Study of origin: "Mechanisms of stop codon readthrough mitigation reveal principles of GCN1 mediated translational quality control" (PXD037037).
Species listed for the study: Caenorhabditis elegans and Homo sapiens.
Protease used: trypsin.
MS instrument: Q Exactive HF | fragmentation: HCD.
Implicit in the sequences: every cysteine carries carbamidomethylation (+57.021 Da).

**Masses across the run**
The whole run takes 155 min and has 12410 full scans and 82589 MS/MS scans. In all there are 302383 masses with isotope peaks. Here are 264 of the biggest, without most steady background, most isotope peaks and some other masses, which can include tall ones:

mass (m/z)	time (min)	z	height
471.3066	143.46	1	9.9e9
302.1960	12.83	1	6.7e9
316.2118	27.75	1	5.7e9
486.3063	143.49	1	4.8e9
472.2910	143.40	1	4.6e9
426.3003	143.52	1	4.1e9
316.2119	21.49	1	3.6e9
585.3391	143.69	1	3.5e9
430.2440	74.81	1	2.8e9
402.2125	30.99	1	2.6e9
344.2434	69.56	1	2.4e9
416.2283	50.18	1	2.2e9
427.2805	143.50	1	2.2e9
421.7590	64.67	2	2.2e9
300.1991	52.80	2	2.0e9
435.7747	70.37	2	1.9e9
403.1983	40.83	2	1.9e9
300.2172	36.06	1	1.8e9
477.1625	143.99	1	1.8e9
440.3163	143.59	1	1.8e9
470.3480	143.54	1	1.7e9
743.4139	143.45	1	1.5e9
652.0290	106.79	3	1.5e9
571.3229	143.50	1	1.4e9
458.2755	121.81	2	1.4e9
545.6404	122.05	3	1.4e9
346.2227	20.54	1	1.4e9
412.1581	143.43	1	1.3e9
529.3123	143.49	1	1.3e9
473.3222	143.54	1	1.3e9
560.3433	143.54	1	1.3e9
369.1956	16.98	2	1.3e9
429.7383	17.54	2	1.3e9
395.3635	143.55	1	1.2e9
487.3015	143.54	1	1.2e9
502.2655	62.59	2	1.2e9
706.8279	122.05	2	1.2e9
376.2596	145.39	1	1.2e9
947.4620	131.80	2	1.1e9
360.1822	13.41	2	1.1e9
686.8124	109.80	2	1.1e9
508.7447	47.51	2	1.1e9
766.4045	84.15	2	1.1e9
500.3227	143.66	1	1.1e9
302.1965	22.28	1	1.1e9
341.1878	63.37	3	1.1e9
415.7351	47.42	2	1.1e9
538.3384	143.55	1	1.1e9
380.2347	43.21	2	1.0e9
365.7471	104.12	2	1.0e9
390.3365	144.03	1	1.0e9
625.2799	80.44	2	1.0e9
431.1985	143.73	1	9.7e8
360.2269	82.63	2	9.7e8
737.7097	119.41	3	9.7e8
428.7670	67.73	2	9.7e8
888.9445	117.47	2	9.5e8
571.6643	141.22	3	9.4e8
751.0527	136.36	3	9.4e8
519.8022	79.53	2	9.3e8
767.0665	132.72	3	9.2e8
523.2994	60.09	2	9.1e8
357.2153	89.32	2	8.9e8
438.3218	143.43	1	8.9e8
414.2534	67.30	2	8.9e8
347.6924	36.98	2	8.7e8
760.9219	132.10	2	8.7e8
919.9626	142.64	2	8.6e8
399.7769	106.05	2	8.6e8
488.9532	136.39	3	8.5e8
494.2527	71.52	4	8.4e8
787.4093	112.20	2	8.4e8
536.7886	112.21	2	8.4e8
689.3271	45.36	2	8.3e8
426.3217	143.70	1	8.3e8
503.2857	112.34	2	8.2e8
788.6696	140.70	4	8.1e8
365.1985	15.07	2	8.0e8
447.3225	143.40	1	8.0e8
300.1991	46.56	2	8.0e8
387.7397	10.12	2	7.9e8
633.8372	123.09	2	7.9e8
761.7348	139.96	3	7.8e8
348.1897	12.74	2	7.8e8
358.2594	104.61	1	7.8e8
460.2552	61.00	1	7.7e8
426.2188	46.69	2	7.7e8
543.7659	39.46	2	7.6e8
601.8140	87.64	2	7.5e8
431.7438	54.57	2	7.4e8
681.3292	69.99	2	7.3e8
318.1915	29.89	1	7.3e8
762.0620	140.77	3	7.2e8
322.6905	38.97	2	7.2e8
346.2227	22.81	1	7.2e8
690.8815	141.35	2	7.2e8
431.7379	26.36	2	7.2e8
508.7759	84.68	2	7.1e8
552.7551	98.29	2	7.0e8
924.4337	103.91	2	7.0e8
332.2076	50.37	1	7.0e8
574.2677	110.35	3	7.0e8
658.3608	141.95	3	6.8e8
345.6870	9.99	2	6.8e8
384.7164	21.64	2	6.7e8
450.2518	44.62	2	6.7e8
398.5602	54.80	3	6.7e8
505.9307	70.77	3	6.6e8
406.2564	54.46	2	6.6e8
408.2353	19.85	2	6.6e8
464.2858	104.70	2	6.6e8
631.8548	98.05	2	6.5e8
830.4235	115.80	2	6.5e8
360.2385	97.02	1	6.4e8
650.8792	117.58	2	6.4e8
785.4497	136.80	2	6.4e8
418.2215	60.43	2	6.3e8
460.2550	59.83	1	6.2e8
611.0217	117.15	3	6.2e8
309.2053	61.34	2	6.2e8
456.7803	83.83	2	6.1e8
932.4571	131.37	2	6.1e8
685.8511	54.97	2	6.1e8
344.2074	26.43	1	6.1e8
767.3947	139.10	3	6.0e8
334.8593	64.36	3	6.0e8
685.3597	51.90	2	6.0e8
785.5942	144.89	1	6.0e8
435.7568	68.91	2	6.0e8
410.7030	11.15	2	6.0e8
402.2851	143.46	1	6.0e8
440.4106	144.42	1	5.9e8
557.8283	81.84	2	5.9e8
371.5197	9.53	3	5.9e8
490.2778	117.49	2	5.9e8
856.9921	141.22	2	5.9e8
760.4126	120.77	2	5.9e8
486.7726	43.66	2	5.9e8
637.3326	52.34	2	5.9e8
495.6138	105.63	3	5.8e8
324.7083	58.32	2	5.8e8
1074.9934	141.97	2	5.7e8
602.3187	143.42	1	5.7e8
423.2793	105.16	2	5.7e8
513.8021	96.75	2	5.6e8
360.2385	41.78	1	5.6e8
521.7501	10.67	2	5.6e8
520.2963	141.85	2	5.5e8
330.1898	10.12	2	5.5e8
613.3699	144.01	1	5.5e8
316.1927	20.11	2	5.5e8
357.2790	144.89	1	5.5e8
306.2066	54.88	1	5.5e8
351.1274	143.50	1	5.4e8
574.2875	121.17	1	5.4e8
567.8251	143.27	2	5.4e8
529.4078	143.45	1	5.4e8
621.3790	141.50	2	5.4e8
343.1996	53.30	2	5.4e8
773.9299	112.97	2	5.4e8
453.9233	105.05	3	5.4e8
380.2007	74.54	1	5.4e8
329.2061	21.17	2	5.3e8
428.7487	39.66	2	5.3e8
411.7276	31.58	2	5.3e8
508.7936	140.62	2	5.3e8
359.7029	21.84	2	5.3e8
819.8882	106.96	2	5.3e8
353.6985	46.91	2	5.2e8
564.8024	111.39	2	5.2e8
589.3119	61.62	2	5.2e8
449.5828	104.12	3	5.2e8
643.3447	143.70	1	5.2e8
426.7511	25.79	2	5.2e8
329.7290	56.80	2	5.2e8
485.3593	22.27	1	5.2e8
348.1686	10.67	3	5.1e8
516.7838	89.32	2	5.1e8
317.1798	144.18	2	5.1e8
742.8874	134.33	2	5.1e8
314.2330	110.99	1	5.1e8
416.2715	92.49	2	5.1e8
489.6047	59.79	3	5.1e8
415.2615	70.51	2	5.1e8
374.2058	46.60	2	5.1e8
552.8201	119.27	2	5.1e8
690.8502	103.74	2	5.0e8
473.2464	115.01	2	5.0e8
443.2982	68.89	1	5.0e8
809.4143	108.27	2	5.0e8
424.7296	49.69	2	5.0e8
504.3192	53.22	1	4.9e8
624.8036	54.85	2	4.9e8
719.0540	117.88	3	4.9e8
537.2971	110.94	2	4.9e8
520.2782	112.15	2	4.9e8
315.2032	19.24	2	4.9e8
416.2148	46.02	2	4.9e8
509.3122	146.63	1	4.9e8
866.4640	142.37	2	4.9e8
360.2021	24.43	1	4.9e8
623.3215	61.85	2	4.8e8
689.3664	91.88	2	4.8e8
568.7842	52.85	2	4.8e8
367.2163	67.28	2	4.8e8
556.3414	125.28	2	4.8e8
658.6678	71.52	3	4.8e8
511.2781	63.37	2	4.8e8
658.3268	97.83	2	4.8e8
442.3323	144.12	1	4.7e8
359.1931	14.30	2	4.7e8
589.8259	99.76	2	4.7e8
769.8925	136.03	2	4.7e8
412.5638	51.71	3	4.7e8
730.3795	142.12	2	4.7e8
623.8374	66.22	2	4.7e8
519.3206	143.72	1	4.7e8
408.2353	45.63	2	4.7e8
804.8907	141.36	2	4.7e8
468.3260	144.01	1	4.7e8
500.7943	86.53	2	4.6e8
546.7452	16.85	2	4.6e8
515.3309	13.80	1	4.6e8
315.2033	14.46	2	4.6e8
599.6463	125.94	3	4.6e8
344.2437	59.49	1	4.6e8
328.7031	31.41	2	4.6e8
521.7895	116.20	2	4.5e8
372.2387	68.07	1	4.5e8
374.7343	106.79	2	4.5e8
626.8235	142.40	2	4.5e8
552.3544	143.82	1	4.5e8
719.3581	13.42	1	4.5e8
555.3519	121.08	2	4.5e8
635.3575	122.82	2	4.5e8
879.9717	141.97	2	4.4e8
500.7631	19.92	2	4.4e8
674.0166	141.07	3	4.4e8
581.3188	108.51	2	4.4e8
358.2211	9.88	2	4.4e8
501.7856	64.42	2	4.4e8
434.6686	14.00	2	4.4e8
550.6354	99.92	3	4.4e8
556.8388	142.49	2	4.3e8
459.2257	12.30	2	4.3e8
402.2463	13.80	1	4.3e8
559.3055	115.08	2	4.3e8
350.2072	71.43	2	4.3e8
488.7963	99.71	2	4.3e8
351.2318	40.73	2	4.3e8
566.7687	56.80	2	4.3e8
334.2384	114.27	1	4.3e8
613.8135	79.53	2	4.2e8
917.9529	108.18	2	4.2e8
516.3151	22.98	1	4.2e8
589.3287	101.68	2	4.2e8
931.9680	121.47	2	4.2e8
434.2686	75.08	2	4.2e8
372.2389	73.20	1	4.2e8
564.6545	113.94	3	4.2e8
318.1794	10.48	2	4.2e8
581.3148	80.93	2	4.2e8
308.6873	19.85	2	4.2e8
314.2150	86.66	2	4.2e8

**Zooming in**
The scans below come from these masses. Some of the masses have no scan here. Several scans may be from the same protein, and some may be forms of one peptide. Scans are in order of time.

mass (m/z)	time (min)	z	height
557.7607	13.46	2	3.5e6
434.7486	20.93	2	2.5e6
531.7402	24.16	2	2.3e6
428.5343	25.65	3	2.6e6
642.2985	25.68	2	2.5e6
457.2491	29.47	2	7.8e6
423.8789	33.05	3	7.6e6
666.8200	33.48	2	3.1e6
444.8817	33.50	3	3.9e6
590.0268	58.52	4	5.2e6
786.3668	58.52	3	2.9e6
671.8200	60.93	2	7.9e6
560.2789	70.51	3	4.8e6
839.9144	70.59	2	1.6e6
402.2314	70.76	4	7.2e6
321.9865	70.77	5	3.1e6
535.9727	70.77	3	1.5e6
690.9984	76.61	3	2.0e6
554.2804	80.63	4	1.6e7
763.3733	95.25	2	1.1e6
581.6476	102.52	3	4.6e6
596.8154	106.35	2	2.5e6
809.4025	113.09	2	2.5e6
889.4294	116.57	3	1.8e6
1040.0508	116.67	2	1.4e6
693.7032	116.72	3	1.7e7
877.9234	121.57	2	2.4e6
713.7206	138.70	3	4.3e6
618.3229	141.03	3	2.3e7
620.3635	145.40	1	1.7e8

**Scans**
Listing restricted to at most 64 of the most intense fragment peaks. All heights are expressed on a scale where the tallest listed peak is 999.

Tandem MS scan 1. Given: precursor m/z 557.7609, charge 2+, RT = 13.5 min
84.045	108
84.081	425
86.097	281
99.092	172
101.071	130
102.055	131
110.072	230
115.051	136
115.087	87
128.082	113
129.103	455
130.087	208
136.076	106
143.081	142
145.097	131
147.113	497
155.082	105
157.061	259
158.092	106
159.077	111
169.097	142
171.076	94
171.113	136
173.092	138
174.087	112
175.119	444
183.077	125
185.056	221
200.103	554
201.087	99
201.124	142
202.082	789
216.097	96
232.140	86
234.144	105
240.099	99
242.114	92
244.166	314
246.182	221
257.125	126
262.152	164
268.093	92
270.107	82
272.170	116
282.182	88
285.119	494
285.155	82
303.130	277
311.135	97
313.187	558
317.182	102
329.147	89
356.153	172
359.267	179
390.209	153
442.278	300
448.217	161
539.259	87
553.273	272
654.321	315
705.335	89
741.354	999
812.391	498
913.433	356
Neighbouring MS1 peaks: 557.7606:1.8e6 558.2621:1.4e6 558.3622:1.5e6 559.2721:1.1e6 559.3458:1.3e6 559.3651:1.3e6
Fragment ions: 84.045 Imm-Q-NH3, 101.071 Imm-Q, 136.076 Imm-Y, 145.097 internal TA-CO, 155.082 internal TA-H2O, 158.092 y1-NH3, 159.077 internal AS, 173.092 internal TA, 174.087 a2, 175.119 y1, 185.056 b2-NH3, 202.082 b2, 216.097 internal NT, 262.152 y2, 285.119 b3-H2O, 303.130 b3, 356.153 b4-H2O, 390.209 y3, 448.217 y8-H2O(2+), 553.273 y4, 654.321 y5, 741.354 y6, 812.391 y7, 913.433 y8
Interpretation: SNTASTYQSR
Confidence: 0.99
From: ZM domain-containing protein (hpo-34, K8FDY0)

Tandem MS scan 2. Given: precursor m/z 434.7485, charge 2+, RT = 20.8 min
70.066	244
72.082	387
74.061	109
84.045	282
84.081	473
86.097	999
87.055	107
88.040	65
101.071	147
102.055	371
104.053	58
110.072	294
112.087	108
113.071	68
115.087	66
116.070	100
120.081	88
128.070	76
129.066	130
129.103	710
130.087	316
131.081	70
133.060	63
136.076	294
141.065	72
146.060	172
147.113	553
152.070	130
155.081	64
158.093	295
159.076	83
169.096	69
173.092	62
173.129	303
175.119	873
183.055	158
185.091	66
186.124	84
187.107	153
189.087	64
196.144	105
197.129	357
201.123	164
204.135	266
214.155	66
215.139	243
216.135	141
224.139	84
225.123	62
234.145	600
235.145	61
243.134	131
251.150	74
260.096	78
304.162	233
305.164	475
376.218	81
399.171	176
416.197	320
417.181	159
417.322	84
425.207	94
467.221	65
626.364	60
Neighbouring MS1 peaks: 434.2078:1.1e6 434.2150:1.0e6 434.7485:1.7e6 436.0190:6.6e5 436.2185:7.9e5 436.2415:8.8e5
Fragment ions: no assignments
Interpretation: no confident match

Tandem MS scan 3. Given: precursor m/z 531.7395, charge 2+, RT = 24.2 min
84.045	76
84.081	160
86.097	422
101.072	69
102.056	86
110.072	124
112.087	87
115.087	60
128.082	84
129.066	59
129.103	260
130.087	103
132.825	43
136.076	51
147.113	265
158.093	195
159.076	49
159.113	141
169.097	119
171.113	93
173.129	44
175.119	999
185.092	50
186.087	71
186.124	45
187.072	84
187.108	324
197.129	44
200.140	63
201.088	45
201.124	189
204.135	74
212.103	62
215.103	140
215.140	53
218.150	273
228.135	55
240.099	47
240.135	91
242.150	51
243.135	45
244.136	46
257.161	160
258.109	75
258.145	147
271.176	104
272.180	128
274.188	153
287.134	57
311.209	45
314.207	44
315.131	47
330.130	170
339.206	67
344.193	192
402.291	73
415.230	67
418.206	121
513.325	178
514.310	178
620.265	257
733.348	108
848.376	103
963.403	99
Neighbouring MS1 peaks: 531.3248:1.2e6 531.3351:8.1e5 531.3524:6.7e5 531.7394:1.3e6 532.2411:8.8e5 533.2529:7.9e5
Fragment ions: 84.045 Imm-E-H2O, 86.097 Imm-L/I, 102.056 Imm-E, 112.087 Imm-R-NH3, 158.093 y1-NH3, 175.119 y1, 187.108 a2, 215.103 b2, 287.134 y2-NH3, 330.130 b3, 418.206 y3, 620.265 y5, 733.348 y6, 848.376 y7, 963.403 y8
Interpretation: VDDISDNER
Confidence: 0.99
From: Structural maintenance of chromosomes protein 3 (smc-3, B2FDA8)

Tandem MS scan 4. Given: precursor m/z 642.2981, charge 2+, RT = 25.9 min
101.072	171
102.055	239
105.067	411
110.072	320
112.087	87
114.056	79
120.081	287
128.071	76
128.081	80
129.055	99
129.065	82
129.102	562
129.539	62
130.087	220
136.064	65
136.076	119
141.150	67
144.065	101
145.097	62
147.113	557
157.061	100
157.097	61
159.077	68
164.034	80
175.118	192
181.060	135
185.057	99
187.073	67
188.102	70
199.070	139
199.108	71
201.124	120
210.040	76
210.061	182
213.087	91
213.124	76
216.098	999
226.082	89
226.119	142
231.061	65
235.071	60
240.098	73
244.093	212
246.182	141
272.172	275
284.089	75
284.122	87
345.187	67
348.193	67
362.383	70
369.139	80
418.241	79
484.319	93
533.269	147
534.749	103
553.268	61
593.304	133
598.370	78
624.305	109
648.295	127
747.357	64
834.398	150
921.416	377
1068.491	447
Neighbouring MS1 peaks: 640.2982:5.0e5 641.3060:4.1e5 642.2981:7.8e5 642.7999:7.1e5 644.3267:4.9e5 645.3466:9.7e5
Fragment ions: 101.072 Imm-Q, 112.087 Imm-R-NH3, 120.081 Imm-F, 129.102 y1-H2O, 130.087 y1-NH3, 147.113 y1, 188.102 a2, 199.070 b2-NH3, 216.098 b2, 418.241 y3, 533.269 y4, 534.749 y9(2+), 648.295 y5, 747.357 y6, 834.398 y7, 921.416 y8, 1068.491 y9
Interpretation: SQFSSVDDRDK
Confidence: 0.99
From: Structural maintenance of chromosomes protein 3 (smc-3, B2FDA8)

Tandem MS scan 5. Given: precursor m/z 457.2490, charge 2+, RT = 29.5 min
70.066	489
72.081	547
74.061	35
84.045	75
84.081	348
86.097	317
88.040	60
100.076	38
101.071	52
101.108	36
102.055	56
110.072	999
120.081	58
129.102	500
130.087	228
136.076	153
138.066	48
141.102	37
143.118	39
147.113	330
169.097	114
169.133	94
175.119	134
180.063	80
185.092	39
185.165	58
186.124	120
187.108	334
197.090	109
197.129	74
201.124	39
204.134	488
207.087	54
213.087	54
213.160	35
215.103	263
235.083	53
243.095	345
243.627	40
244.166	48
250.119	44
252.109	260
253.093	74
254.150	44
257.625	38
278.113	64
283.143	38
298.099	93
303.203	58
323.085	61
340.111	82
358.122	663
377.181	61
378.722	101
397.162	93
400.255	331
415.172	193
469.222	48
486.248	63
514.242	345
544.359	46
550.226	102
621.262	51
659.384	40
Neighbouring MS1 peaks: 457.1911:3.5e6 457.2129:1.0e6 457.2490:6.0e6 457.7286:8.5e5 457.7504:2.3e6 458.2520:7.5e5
Fragment ions: 70.066 Imm-P, 72.081 Imm-V, 84.081 Imm-K-NH3, 101.108 Imm-K, 110.072 Imm-H, 129.102 y1-H2O, 130.087 y1-NH3, 136.076 Imm-Y, 147.113 y1, 169.133 internal VP-CO, 186.124 y2-H2O, 187.108 y2-NH3, 197.129 internal VP, 204.134 y2, 235.083 b2-NH3, 250.119 internal NY-CO, 252.109 b2, 254.150 internal PVG, 257.625 b4(2+), 278.113 internal NY, 303.203 y3, 377.181 internal NYV, 397.162 b3-H2O, 400.255 y4, 415.172 b3, 486.248 a4, 514.242 b4
Interpretation: HNYVPVGK
Confidence: 0.99
From: ZM domain-containing protein (hpo-34, K8FDY0)

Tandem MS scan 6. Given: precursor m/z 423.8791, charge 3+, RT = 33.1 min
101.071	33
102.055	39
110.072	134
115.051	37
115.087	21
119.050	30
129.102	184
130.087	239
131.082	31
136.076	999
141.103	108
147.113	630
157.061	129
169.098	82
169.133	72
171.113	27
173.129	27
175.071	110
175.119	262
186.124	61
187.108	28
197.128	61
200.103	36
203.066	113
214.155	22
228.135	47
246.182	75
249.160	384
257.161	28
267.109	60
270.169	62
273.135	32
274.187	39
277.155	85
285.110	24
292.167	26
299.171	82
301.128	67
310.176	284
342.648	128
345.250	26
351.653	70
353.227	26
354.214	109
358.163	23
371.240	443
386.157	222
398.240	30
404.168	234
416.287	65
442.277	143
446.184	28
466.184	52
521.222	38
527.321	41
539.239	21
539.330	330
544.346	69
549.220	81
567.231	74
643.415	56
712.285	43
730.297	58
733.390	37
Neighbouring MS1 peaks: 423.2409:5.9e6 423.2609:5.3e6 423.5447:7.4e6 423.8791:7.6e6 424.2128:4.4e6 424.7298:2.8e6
Fragment ions: 102.055 a1, 110.072 Imm-H, 136.076 Imm-Y, 141.103 internal PA-CO, 169.098 internal PA, 169.133 internal PV-CO, 175.119 y1, 186.124 y3(2+), 197.128 internal PV, 257.161 y2-NH3, 267.109 b2, 270.169 y5(2+), 273.135 internal HY-CO, 274.187 y2, 301.128 internal HY, 353.227 y3-H2O, 354.214 y3-NH3, 371.240 y3, 386.157 b3-H2O, 404.168 b3, 442.277 y4, 539.239 a4, 539.330 y5, 549.220 b4-H2O, 567.231 b4, 712.285 b5-H2O, 730.297 b5
Interpretation: EHHYYPAPVR at M+1
Confidence: 0.99
From: ZM domain-containing protein (hpo-34, K8FDY0)

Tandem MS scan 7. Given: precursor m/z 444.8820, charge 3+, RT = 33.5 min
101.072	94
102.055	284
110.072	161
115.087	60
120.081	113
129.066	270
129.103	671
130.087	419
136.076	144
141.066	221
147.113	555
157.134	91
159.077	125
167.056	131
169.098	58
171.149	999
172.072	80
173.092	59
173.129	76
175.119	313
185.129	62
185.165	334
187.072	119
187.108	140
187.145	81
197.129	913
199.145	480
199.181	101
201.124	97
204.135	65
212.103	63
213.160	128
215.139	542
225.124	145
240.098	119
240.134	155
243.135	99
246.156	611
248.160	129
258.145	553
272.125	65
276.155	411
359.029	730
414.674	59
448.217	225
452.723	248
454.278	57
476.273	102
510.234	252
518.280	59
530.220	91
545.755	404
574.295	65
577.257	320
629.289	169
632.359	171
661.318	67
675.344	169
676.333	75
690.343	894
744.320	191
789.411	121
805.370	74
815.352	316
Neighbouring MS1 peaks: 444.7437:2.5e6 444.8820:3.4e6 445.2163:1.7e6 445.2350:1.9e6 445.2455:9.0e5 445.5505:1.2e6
Fragment ions: 102.055 a1, 129.103 y1-H2O, 130.087 y1-NH3, 147.113 y1, 215.139 a2, 225.124 b2-H2O, 243.135 b2, 258.145 y2-H2O, 276.155 y2, 452.723 y7(2+), 510.234 y8(2+), 530.220 internal ERED, 545.755 y9(2+), 676.333 y5, 805.370 y6
Interpretation: ELADVEREDEK
Confidence: 0.99
From: Structural maintenance of chromosomes protein 3 (smc-3, B2FDA8)

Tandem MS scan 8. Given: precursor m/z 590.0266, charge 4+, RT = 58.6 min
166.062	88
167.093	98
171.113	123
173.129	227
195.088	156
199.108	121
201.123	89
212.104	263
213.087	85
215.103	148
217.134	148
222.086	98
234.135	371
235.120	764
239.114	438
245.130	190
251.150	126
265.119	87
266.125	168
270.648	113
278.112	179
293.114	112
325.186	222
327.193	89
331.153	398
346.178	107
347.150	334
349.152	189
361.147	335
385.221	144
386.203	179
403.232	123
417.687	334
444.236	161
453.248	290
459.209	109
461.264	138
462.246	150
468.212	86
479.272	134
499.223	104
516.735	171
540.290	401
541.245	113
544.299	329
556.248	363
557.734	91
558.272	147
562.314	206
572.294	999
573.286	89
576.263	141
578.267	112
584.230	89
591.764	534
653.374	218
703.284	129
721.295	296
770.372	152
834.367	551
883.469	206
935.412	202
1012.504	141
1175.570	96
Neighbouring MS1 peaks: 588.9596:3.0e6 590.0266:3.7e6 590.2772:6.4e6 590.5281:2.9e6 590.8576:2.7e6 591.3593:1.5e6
Fragment ions: 239.114 b2, 270.648 y4(2+), 327.193 y5(2+), 349.152 internal YNA, 361.147 b6(2+), 385.221 y3-H2O, 386.203 y3-NH3, 403.232 y3, 417.687 b7(2+), 499.223 b8(2+), 540.290 y4, 556.248 b9(2+), 584.230 b5, 591.764 b10(2+), 653.374 y5, 703.284 b6-H2O, 721.295 b6, 834.367 b7, 883.469 y7, 1012.504 y8, 1175.570 y9
Interpretation: THEESHIYNAYETEIHQQK
Confidence: 0.99
From: ZM domain-containing protein (hpo-34, K8FDY0)

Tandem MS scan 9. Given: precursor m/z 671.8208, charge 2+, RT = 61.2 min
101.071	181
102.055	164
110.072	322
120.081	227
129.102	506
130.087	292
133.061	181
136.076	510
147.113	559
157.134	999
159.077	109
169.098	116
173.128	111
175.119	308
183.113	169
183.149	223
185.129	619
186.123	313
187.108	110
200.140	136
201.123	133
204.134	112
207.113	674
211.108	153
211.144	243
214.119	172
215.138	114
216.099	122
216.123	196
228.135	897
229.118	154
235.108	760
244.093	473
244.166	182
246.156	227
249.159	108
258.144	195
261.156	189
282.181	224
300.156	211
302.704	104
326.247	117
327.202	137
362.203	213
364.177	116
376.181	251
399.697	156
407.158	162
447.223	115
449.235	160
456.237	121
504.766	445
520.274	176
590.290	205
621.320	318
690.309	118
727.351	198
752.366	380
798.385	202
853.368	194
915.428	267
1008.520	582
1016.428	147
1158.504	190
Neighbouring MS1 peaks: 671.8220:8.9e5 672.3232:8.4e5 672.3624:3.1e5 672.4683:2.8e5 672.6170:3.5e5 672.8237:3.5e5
Fragment ions: 101.071 Imm-Q, 129.102 y1-H2O, 130.087 y1-NH3, 136.076 Imm-Y, 147.113 y1, 157.134 a2, 185.129 b2, 258.144 y2-NH3, 300.156 b3, 362.203 y3, 407.158 internal DQY, 449.235 y4, 520.274 y5, 621.320 y6, 752.366 y7, 915.428 y8, 1158.504 y10
Interpretation: ALDQYMTASSQK
Confidence: 0.99
From: Structural maintenance of chromosomes protein 3 (smc-3, B2FDA8)

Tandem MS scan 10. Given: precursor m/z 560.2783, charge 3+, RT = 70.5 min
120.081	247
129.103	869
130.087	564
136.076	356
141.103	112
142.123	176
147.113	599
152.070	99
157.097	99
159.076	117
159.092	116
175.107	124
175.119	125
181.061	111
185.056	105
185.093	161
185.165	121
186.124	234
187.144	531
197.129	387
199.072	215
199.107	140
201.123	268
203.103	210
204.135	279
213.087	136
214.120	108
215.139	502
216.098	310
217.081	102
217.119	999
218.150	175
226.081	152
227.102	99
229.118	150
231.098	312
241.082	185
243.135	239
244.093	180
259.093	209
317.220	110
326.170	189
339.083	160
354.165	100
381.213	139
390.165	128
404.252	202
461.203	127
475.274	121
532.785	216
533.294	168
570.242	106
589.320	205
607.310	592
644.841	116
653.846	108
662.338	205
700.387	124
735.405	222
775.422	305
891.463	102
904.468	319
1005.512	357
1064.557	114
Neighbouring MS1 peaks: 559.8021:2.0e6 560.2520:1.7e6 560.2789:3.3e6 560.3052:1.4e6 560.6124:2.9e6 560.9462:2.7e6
Fragment ions: 129.103 y1-H2O, 130.087 y1-NH3, 136.076 Imm-Y, 147.113 y1, 201.123 y2-NH3, 216.098 a2, 218.150 y2, 226.081 b2-H2O, 244.093 b2, 381.213 y3, 390.165 internal PEY, 461.203 internal PEYA, 475.274 y8(2+), 532.785 y9(2+), 589.320 y10(2+), 607.310 y5, 644.841 y11-H2O(2+), 653.846 y11(2+), 735.405 y6, 1064.557 y9
Interpretation: NEEELDTIKPEYAK
Confidence: 0.99
From: Structural maintenance of chromosomes protein 3 (smc-3, B2FDA8)

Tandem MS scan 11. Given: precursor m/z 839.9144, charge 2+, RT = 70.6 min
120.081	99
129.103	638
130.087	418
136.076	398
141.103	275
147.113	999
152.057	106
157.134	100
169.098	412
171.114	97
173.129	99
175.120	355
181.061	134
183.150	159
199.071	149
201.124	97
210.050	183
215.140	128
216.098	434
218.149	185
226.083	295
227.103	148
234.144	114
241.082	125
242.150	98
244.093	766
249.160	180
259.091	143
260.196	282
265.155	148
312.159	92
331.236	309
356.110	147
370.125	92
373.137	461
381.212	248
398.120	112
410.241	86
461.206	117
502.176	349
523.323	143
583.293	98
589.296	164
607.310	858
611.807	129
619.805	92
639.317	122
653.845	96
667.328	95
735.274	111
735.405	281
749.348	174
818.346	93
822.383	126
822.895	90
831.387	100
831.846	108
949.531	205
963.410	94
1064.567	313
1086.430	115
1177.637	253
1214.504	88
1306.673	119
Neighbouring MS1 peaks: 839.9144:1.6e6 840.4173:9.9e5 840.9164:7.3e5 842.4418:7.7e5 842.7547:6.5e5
The same neutral mass as scan 10, at another charge and at about the same time. Recurring here: scan 10's b2, y1, y2, y3, y5, y6, y9 and y11(2+).
Fragment ions: 129.103 y1-H2O, 130.087 y1-NH3, 136.076 Imm-Y, 147.113 y1, 201.124 y2-NH3, 215.140 internal TI, 216.098 a2, 218.149 y2, 226.083 b2-H2O, 227.103 internal PE, 241.082 internal EE-H2O, 244.093 b2, 259.091 internal EE, 356.110 b3-NH3, 373.137 b3, 381.212 y3, 502.176 b4, 589.296 y5-H2O, 607.310 y5, 653.845 y11(2+), 735.405 y6, 831.387 p-NH3(2+), 949.531 y8, 1064.567 y9, 1177.637 y10, 1306.673 y11
Interpretation: NEEELDTIKPEYAK
Confidence: 0.99
From: Structural maintenance of chromosomes protein 3 (smc-3, B2FDA8)

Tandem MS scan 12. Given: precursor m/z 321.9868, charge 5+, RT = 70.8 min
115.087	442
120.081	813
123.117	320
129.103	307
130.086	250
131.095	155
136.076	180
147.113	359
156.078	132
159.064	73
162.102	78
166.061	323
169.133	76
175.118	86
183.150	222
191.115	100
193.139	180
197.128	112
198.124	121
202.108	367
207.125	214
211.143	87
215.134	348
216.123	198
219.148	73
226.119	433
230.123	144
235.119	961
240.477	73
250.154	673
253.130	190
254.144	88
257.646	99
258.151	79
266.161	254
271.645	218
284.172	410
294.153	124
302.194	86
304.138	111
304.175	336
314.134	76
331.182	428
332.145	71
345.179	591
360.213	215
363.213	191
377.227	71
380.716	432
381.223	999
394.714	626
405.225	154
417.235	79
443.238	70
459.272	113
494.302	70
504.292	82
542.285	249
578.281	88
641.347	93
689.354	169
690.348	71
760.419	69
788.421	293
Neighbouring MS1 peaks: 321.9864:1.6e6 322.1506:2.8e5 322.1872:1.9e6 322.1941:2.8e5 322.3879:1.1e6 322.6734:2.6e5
Fragment ions: 120.081 Imm-F, 129.103 y1-H2O, 130.086 y1-NH3, 147.113 y1, 169.133 a2, 191.115 y3(2+), 197.128 b2, 240.477 y6(3+), 266.161 y2-H2O, 284.172 y2, 332.145 internal GHH, 360.213 y6(2+), 363.213 y3-H2O, 381.223 y3, 394.714 b7(2+), 405.225 internal PLGH, 494.302 y4, 504.292 b5, 542.285 internal PLGHH, 641.347 b6, 689.354 internal PLGHHF, 760.419 a7, 788.421 b7
Interpretation: VPLGHHFVPQIPHK
Confidence: 0.99
From: ZM domain-containing protein (hpo-34, K8FDY0)

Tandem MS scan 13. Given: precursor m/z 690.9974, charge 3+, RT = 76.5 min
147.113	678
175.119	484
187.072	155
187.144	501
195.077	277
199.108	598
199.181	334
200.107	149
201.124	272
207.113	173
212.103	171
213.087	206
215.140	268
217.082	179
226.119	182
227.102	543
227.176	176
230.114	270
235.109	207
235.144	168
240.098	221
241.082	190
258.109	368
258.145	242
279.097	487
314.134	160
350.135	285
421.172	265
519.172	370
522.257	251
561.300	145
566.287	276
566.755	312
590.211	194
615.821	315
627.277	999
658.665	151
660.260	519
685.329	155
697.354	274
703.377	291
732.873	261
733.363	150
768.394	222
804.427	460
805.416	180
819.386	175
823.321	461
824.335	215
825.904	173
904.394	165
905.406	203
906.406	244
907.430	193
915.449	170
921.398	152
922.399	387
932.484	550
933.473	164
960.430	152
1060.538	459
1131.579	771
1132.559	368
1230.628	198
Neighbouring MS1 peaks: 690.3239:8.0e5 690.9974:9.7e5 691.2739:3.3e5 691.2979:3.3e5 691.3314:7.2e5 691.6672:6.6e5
Fragment ions: 147.113 y1, 187.072 internal DA, 207.113 internal AY-CO, 230.114 a2, 235.109 internal AY, 240.098 b2-H2O, 241.082 b2-NH3, 258.109 b2, 258.145 y2-H2O, 279.097 internal YD, 350.135 internal YDA, 421.172 b3, 519.172 b4-NH3, 522.257 y9-NH3(2+), 561.300 y4, 566.287 y10(2+), 590.211 b5-NH3, 615.821 y11(2+), 660.260 b6-H2O, 685.329 p-NH3(3+), 697.354 y12(2+), 703.377 y6, 732.873 y13(2+), 768.394 y14(2+), 804.427 y7, 823.321 b7-H2O, 825.904 y15(2+), 907.430 y16(2+), 915.449 y8-NH3, 922.399 b8-H2O, 932.484 y8, 1060.538 y9, 1131.579 y10, 1230.628 y11
Interpretation: QEYDAAYVAQQTAAREEK
Confidence: 0.99
From: Structural maintenance of chromosomes protein 3 (smc-3, B2FDA8)

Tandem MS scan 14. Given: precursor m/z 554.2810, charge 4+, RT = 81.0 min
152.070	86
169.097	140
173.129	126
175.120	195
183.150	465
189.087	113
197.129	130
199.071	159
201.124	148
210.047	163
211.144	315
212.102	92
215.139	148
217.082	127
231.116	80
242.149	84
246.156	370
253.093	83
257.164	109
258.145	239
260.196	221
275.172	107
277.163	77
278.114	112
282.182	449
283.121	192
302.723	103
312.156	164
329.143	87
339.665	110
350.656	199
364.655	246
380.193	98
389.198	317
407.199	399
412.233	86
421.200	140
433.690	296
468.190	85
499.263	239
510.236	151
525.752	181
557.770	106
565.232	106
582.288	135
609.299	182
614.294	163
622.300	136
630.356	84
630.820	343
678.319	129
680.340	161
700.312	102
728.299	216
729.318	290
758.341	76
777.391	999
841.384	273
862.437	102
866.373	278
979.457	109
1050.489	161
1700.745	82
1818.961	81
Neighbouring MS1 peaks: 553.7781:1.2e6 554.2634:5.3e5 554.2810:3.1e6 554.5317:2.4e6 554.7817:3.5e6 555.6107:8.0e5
Fragment ions: 183.150 a2, 211.144 b2, 258.145 y2-NH3, 275.172 y2, 282.182 internal PIA, 339.665 b6(2+), 412.233 y3, 421.200 b7(2+), 433.690 y7(2+), 499.263 y4, 525.752 y9(2+), 565.232 internal PSEHN, 582.288 y10(2+), 614.294 y5, 622.300 y11-NH3(2+), 630.820 y11(2+), 678.319 b6, 728.299 internal PSEHNY, 729.318 y6, 841.384 b7, 866.373 y7, 979.457 y8, 1050.489 y9
Interpretation: LPSEHNYIPIAIHDDSHQK
Confidence: 0.99
From: ZM domain-containing protein (hpo-34, K8FDY0)

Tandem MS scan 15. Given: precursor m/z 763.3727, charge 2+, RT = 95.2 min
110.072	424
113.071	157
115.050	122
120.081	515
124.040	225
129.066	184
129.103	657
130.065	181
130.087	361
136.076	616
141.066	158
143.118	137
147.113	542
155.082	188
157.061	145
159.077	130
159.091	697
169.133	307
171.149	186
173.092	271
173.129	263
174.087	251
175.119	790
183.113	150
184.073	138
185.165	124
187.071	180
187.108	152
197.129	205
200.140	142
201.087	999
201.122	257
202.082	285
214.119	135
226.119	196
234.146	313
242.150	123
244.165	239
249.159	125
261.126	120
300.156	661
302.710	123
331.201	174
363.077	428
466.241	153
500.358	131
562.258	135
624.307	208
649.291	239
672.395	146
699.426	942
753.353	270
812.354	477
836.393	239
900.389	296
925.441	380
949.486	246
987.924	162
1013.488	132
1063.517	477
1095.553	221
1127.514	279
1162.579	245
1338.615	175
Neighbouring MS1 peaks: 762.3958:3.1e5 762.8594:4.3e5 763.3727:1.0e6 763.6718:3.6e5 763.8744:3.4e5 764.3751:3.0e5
Fragment ions: 120.081 Imm-F, 173.092 a2, 175.119 y1, 201.087 b2, 300.156 b3, 466.241 y4, 624.307 y6, 753.353 y7, 836.393 y8-CH4SO, 900.389 y8, 1063.517 y10-CH4SO, 1127.514 y10, 1162.579 y11-CH4SO
Interpretation: AEVVNLM(ox)ESAGFSR
Confidence: 0.99
From: Structural maintenance of chromosomes protein 3 (smc-3, B2FDA8)

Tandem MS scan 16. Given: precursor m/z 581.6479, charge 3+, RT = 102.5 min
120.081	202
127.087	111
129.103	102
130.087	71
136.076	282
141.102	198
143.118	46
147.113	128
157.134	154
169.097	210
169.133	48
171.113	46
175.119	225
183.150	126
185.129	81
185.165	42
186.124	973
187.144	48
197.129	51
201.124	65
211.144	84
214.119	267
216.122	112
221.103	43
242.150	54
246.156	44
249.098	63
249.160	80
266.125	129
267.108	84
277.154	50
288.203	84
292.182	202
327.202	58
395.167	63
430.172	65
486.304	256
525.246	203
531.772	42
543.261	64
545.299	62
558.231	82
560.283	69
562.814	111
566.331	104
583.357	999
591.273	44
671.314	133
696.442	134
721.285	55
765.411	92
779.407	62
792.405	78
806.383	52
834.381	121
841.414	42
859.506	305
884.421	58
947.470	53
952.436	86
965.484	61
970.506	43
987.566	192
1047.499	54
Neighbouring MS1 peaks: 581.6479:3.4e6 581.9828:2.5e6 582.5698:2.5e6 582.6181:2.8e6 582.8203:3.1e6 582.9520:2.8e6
Fragment ions: 136.076 Imm-Y, 175.119 y1, 183.150 internal IP-CO, 186.124 a2, 211.144 internal IP, 214.119 b2, 249.098 internal EH-H2O, 249.160 internal LY-CO, 266.125 internal HQ, 267.108 internal EH, 277.154 internal LY, 292.182 y5(2+), 327.202 b3, 395.167 internal EHQ, 430.172 internal YEH, 486.304 y4, 543.261 internal LYEH, 558.231 internal YEHQ, 562.814 y9(2+), 566.331 y5-NH3, 583.357 y5, 696.442 y6, 765.411 y12(2+), 859.506 y7, 884.421 b7, 987.566 y8, 1047.499 b8
Interpretation: NVLYEHQYIPPITR
Confidence: 0.99
From: ZM domain-containing protein (hpo-34, K8FDY0)

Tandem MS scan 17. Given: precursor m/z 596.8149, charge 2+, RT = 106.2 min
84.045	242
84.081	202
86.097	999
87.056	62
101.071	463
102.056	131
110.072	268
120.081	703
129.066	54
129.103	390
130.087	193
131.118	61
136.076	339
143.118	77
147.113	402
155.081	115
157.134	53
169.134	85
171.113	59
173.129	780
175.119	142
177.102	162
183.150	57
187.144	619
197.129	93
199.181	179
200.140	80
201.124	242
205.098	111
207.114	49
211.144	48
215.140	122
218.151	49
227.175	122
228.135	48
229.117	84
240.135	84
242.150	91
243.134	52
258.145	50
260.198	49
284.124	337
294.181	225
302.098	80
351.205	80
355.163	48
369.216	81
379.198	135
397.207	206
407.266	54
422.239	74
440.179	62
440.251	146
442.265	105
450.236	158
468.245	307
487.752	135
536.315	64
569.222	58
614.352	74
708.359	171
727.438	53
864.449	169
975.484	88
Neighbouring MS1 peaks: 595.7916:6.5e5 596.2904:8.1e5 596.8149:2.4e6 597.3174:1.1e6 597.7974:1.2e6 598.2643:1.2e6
Fragment ions: 84.045 Imm-E-H2O, 84.081 Imm-K-NH3, 86.097 Imm-L/I, 101.071 Imm-Q, 102.056 Imm-E, 120.081 Imm-F, 129.103 y1-H2O, 130.087 y1-NH3, 147.113 y1, 173.129 a2, 201.124 b2, 215.140 internal EI-CO, 242.150 internal LQ, 243.134 internal EI, 294.181 y2, 302.098 internal GDE, 407.266 y3, 468.245 b5-NH3, 487.752 y9-H2O(2+), 708.359 y6, 864.449 y8, 975.484 y9-NH3
Interpretation: SLQGVGDEIFK
Confidence: 0.99
From: Structural maintenance of chromosomes protein 3 (smc-3, B2FDA8)

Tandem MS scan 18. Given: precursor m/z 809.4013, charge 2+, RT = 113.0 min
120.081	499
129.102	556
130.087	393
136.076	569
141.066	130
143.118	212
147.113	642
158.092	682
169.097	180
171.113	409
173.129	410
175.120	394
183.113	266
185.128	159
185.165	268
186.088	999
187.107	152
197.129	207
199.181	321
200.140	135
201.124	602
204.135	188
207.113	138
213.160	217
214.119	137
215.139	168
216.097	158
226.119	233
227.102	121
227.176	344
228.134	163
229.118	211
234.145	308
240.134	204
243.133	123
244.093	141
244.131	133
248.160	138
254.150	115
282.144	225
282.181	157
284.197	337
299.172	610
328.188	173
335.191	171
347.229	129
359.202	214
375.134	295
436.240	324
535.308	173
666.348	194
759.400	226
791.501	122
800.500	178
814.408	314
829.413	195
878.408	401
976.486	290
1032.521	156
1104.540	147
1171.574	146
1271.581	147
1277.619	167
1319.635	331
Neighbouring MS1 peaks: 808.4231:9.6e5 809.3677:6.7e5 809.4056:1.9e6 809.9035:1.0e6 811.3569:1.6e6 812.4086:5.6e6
Fragment ions: 120.081 Imm-F, 129.102 y1-H2O, 130.087 y1-NH3, 136.076 Imm-Y, 147.113 y1, 158.092 a2, 186.088 b2, 248.160 y2, 282.144 b3-NH3, 299.172 b3, 335.191 y3, 436.240 y4, 535.308 y5, 666.348 y6, 829.413 y7, 976.486 y8, 1104.540 y9, 1319.635 y11
Interpretation: NAISQQFYMVTSTK
Confidence: 0.99
From: Structural maintenance of chromosomes protein 3 (smc-3, B2FDA8)

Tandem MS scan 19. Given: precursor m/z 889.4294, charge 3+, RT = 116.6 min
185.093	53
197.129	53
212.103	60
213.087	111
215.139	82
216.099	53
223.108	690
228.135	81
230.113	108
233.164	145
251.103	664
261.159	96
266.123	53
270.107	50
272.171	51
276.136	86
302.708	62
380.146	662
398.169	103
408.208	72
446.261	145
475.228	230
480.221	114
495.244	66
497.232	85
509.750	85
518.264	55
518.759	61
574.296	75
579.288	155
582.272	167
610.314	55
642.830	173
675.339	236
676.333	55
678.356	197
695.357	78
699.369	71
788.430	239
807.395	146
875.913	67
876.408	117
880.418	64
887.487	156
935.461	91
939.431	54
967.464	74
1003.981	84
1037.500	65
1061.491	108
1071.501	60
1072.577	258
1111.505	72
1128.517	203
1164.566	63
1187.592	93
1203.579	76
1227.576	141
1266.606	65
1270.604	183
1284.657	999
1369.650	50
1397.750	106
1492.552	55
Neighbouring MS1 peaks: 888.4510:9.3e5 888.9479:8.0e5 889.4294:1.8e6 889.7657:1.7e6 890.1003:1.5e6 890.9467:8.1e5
Fragment ions: 266.123 b2, 408.208 y4, 480.221 b4, 495.244 y5, 509.750 b9-H2O(2+), 518.759 b9(2+), 579.288 b5, 582.272 y6, 678.356 b6, 695.357 y7, 807.395 b7, 935.461 b8, 939.431 y9-NH3, 1071.501 y10, 1128.517 y11, 1164.566 b10, 1227.576 y12
Interpretation: HQDVVVEQTQFQVGDNFISSSSSK
Confidence: 0.99
From: ZM domain-containing protein (hpo-34, K8FDY0)
Probably co-isolated: SYELPDGQVITVGNER, 2+, precursor 888.94. Ions: 251.103 b2, 380.146 b3, 475.228 y4, 574.296 y5, 675.339 y6, 788.430 y7, 1072.577 y10, 1284.657 y12

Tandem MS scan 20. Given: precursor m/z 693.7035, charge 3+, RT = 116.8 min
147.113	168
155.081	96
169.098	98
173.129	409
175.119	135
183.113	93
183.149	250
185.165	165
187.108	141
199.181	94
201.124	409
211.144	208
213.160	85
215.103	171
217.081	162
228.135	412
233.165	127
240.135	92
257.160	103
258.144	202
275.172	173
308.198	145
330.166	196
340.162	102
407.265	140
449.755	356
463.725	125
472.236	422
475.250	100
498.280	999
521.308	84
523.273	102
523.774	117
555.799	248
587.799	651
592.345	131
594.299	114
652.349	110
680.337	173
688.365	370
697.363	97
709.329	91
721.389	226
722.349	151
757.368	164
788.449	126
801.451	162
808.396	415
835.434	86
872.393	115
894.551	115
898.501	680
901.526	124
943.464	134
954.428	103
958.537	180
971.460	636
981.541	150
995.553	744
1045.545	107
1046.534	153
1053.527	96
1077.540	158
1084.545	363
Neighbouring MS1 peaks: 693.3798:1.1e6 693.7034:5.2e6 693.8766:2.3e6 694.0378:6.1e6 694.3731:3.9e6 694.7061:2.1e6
Fragment ions: 147.113 y1, 183.149 internal LP-CO, 185.165 internal IV-CO, 187.108 a2, 211.144 internal LP, 213.160 internal IV, 215.103 b2, 257.160 y2-H2O, 258.144 y2-NH3, 275.172 y2, 308.198 internal LPP, 330.166 internal DLT, 407.265 internal PPIV, 449.755 y8(2+), 475.250 y4, 498.280 y9(2+), 521.308 internal PPIVN, 592.345 internal PPIVNA, 680.337 b6, 688.365 y6, 801.451 y7, 808.396 b7, 898.501 y8, 943.464 a8, 954.428 b8-NH3, 971.460 b8, 995.553 y9, 1084.545 b9
Interpretation: VDLTNHQYLPPIVNAEQK
Confidence: 0.99
From: ZM domain-containing protein (hpo-34, K8FDY0)

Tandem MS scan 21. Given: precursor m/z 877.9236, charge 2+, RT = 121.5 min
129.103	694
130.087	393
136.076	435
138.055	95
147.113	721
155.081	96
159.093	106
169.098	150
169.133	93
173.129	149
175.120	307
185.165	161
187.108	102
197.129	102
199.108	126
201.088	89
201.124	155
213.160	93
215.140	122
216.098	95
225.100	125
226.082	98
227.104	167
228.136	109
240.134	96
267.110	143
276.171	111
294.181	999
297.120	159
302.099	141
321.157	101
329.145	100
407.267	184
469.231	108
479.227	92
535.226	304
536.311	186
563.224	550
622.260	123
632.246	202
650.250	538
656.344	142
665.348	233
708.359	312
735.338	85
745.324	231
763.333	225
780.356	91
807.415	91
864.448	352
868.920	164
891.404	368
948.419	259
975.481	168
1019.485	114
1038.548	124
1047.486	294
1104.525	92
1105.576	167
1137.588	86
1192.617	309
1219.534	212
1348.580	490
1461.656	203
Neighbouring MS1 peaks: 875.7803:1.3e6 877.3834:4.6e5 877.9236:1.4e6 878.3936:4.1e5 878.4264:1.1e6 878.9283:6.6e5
Compared with scan 17, the neutral mass is about 562.22 Da heavier. The peaks in common include scan 17's y1, y2, y3, y6 and y8. Moved by the same mass: that scan's b2 to 763.333 (b7 here).
Fragment ions: 129.103 y1-H2O, 130.087 y1-NH3, 147.113 y1, 173.129 internal SL-CO, 201.088 internal AE, 201.124 internal SL, 225.100 internal HS, 226.082 b2, 267.110 internal EH, 276.171 y2-H2O, 294.181 y2, 297.120 b3, 302.099 internal GDE, 329.145 internal GVGD, 407.267 y3, 535.226 a5, 536.311 y4, 563.224 b5, 622.260 a6, 632.246 b6-H2O, 650.250 b6, 656.344 y12-H2O(2+), 665.348 y12(2+), 708.359 y6, 735.338 a7, 745.324 b7-H2O, 763.333 b7, 807.415 y7, 864.448 y8, 868.920 p-H2O(2+), 891.404 b8, 948.419 b9, 975.481 y9-NH3, 1019.485 a10, 1047.486 b10, 1104.525 b11, 1105.576 y10, 1192.617 y11, 1219.534 b12, 1348.580 b13, 1461.656 b14
Interpretation: (pyro)-QNAEHSLQGVGDEIFK
Confidence: 0.99
From: Structural maintenance of chromosomes protein 3 (smc-3, B2FDA8)

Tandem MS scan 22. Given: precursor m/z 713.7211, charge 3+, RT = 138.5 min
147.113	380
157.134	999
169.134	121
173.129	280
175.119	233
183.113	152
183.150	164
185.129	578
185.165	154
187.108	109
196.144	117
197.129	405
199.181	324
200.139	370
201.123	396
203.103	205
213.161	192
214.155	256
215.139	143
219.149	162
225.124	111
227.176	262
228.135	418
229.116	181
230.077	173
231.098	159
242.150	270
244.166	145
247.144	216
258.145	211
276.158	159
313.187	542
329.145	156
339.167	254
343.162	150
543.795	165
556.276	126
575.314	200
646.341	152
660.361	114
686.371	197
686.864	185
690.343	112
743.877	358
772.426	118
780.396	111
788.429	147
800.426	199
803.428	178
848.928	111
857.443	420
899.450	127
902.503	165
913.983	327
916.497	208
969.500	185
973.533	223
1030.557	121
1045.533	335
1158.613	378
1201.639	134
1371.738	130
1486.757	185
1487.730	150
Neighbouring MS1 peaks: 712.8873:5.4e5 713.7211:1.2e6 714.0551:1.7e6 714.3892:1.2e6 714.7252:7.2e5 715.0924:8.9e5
Fragment ions: 147.113 y1, 157.134 a2, 185.129 b2, 185.165 internal VL-CO, 200.139 internal IN-CO, 213.161 internal VL, 214.155 internal LQ-CO, 228.135 internal IN, 230.077 internal DN, 242.150 internal LQ, 258.145 y2-H2O, 276.158 y2, 313.187 b3, 329.145 internal DNV, 343.162 internal NID, 660.361 y5, 686.371 y11(2+), 743.877 y12(2+), 788.429 y6, 800.426 y13(2+), 848.928 y14-NH3(2+), 857.443 y14(2+), 899.450 y7-NH3, 913.983 y15(2+), 916.497 y7, 969.500 y16-NH3(2+), 1045.533 y8, 1158.613 y9, 1371.738 y11, 1486.757 y12
Interpretation: ALQINIDNVLEQQRDLEK
Confidence: 0.99
From: Structural maintenance of chromosomes protein 3 (smc-3, B2FDA8)

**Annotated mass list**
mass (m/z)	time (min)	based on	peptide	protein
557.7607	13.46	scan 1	SNTASTYQSR	hpo-34
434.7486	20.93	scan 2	unknown	-
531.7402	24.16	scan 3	VDDISDNER	smc-3
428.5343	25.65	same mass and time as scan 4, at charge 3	SQFSSVDDRDK	smc-3
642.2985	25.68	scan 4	SQFSSVDDRDK	smc-3
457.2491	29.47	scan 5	HNYVPVGK	hpo-34
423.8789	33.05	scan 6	EHHYYPAPVR at M+1	hpo-34
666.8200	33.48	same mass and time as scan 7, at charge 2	ELADVEREDEK	smc-3
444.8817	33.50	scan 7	ELADVEREDEK	smc-3
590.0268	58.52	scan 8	THEESHIYNAYETEIHQQK	hpo-34
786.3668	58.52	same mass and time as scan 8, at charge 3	THEESHIYNAYETEIHQQK	hpo-34
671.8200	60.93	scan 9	ALDQYMTASSQK	smc-3
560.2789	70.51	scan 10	NEEELDTIKPEYAK	smc-3
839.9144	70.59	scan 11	NEEELDTIKPEYAK	smc-3
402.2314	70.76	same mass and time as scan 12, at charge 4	VPLGHHFVPQIPHK	hpo-34
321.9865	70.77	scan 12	VPLGHHFVPQIPHK	hpo-34
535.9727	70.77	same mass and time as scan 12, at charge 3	VPLGHHFVPQIPHK	hpo-34
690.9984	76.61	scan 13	QEYDAAYVAQQTAAREEK	smc-3
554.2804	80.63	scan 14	LPSEHNYIPIAIHDDSHQK	hpo-34
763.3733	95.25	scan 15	AEVVNLM(ox)ESAGFSR	smc-3
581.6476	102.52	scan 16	NVLYEHQYIPPITR	hpo-34
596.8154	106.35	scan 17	SLQGVGDEIFK	smc-3
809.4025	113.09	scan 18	NAISQQFYMVTSTK	smc-3
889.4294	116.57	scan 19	HQDVVVEQTQFQVGDNFISSSSSK	hpo-34
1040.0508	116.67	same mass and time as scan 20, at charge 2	VDLTNHQYLPPIVNAEQK	hpo-34
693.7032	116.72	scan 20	VDLTNHQYLPPIVNAEQK	hpo-34
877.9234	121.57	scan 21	(pyro)-QNAEHSLQGVGDEIFK	smc-3
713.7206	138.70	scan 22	ALQINIDNVLEQQRDLEK	smc-3
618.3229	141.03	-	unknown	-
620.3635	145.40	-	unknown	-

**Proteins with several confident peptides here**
- Scans 1, 5, 6, 8, 12, 14, 16, 19 and 20: 9 peptides of ZM domain-containing protein (hpo-34, K8FDY0). These scans cover residues 387-396, 442-460, 533-556, 1026-1062, 1111-1120, 1166-1179, 1190-1197 and 1663-1676 of its 1801 residues.
- Scans 3, 4, 7, 9, 10, 11, 13, 15, 17, 18, 21 and 22: 11 peptides of Structural maintenance of chromosomes protein 3 (smc-3, B2FDA8). These scans cover residues 120-133, 325-354, 384-394, 420-430, 461-478, 744-757, 851-859, 900-917 and 1046-1057 of its 1261 residues.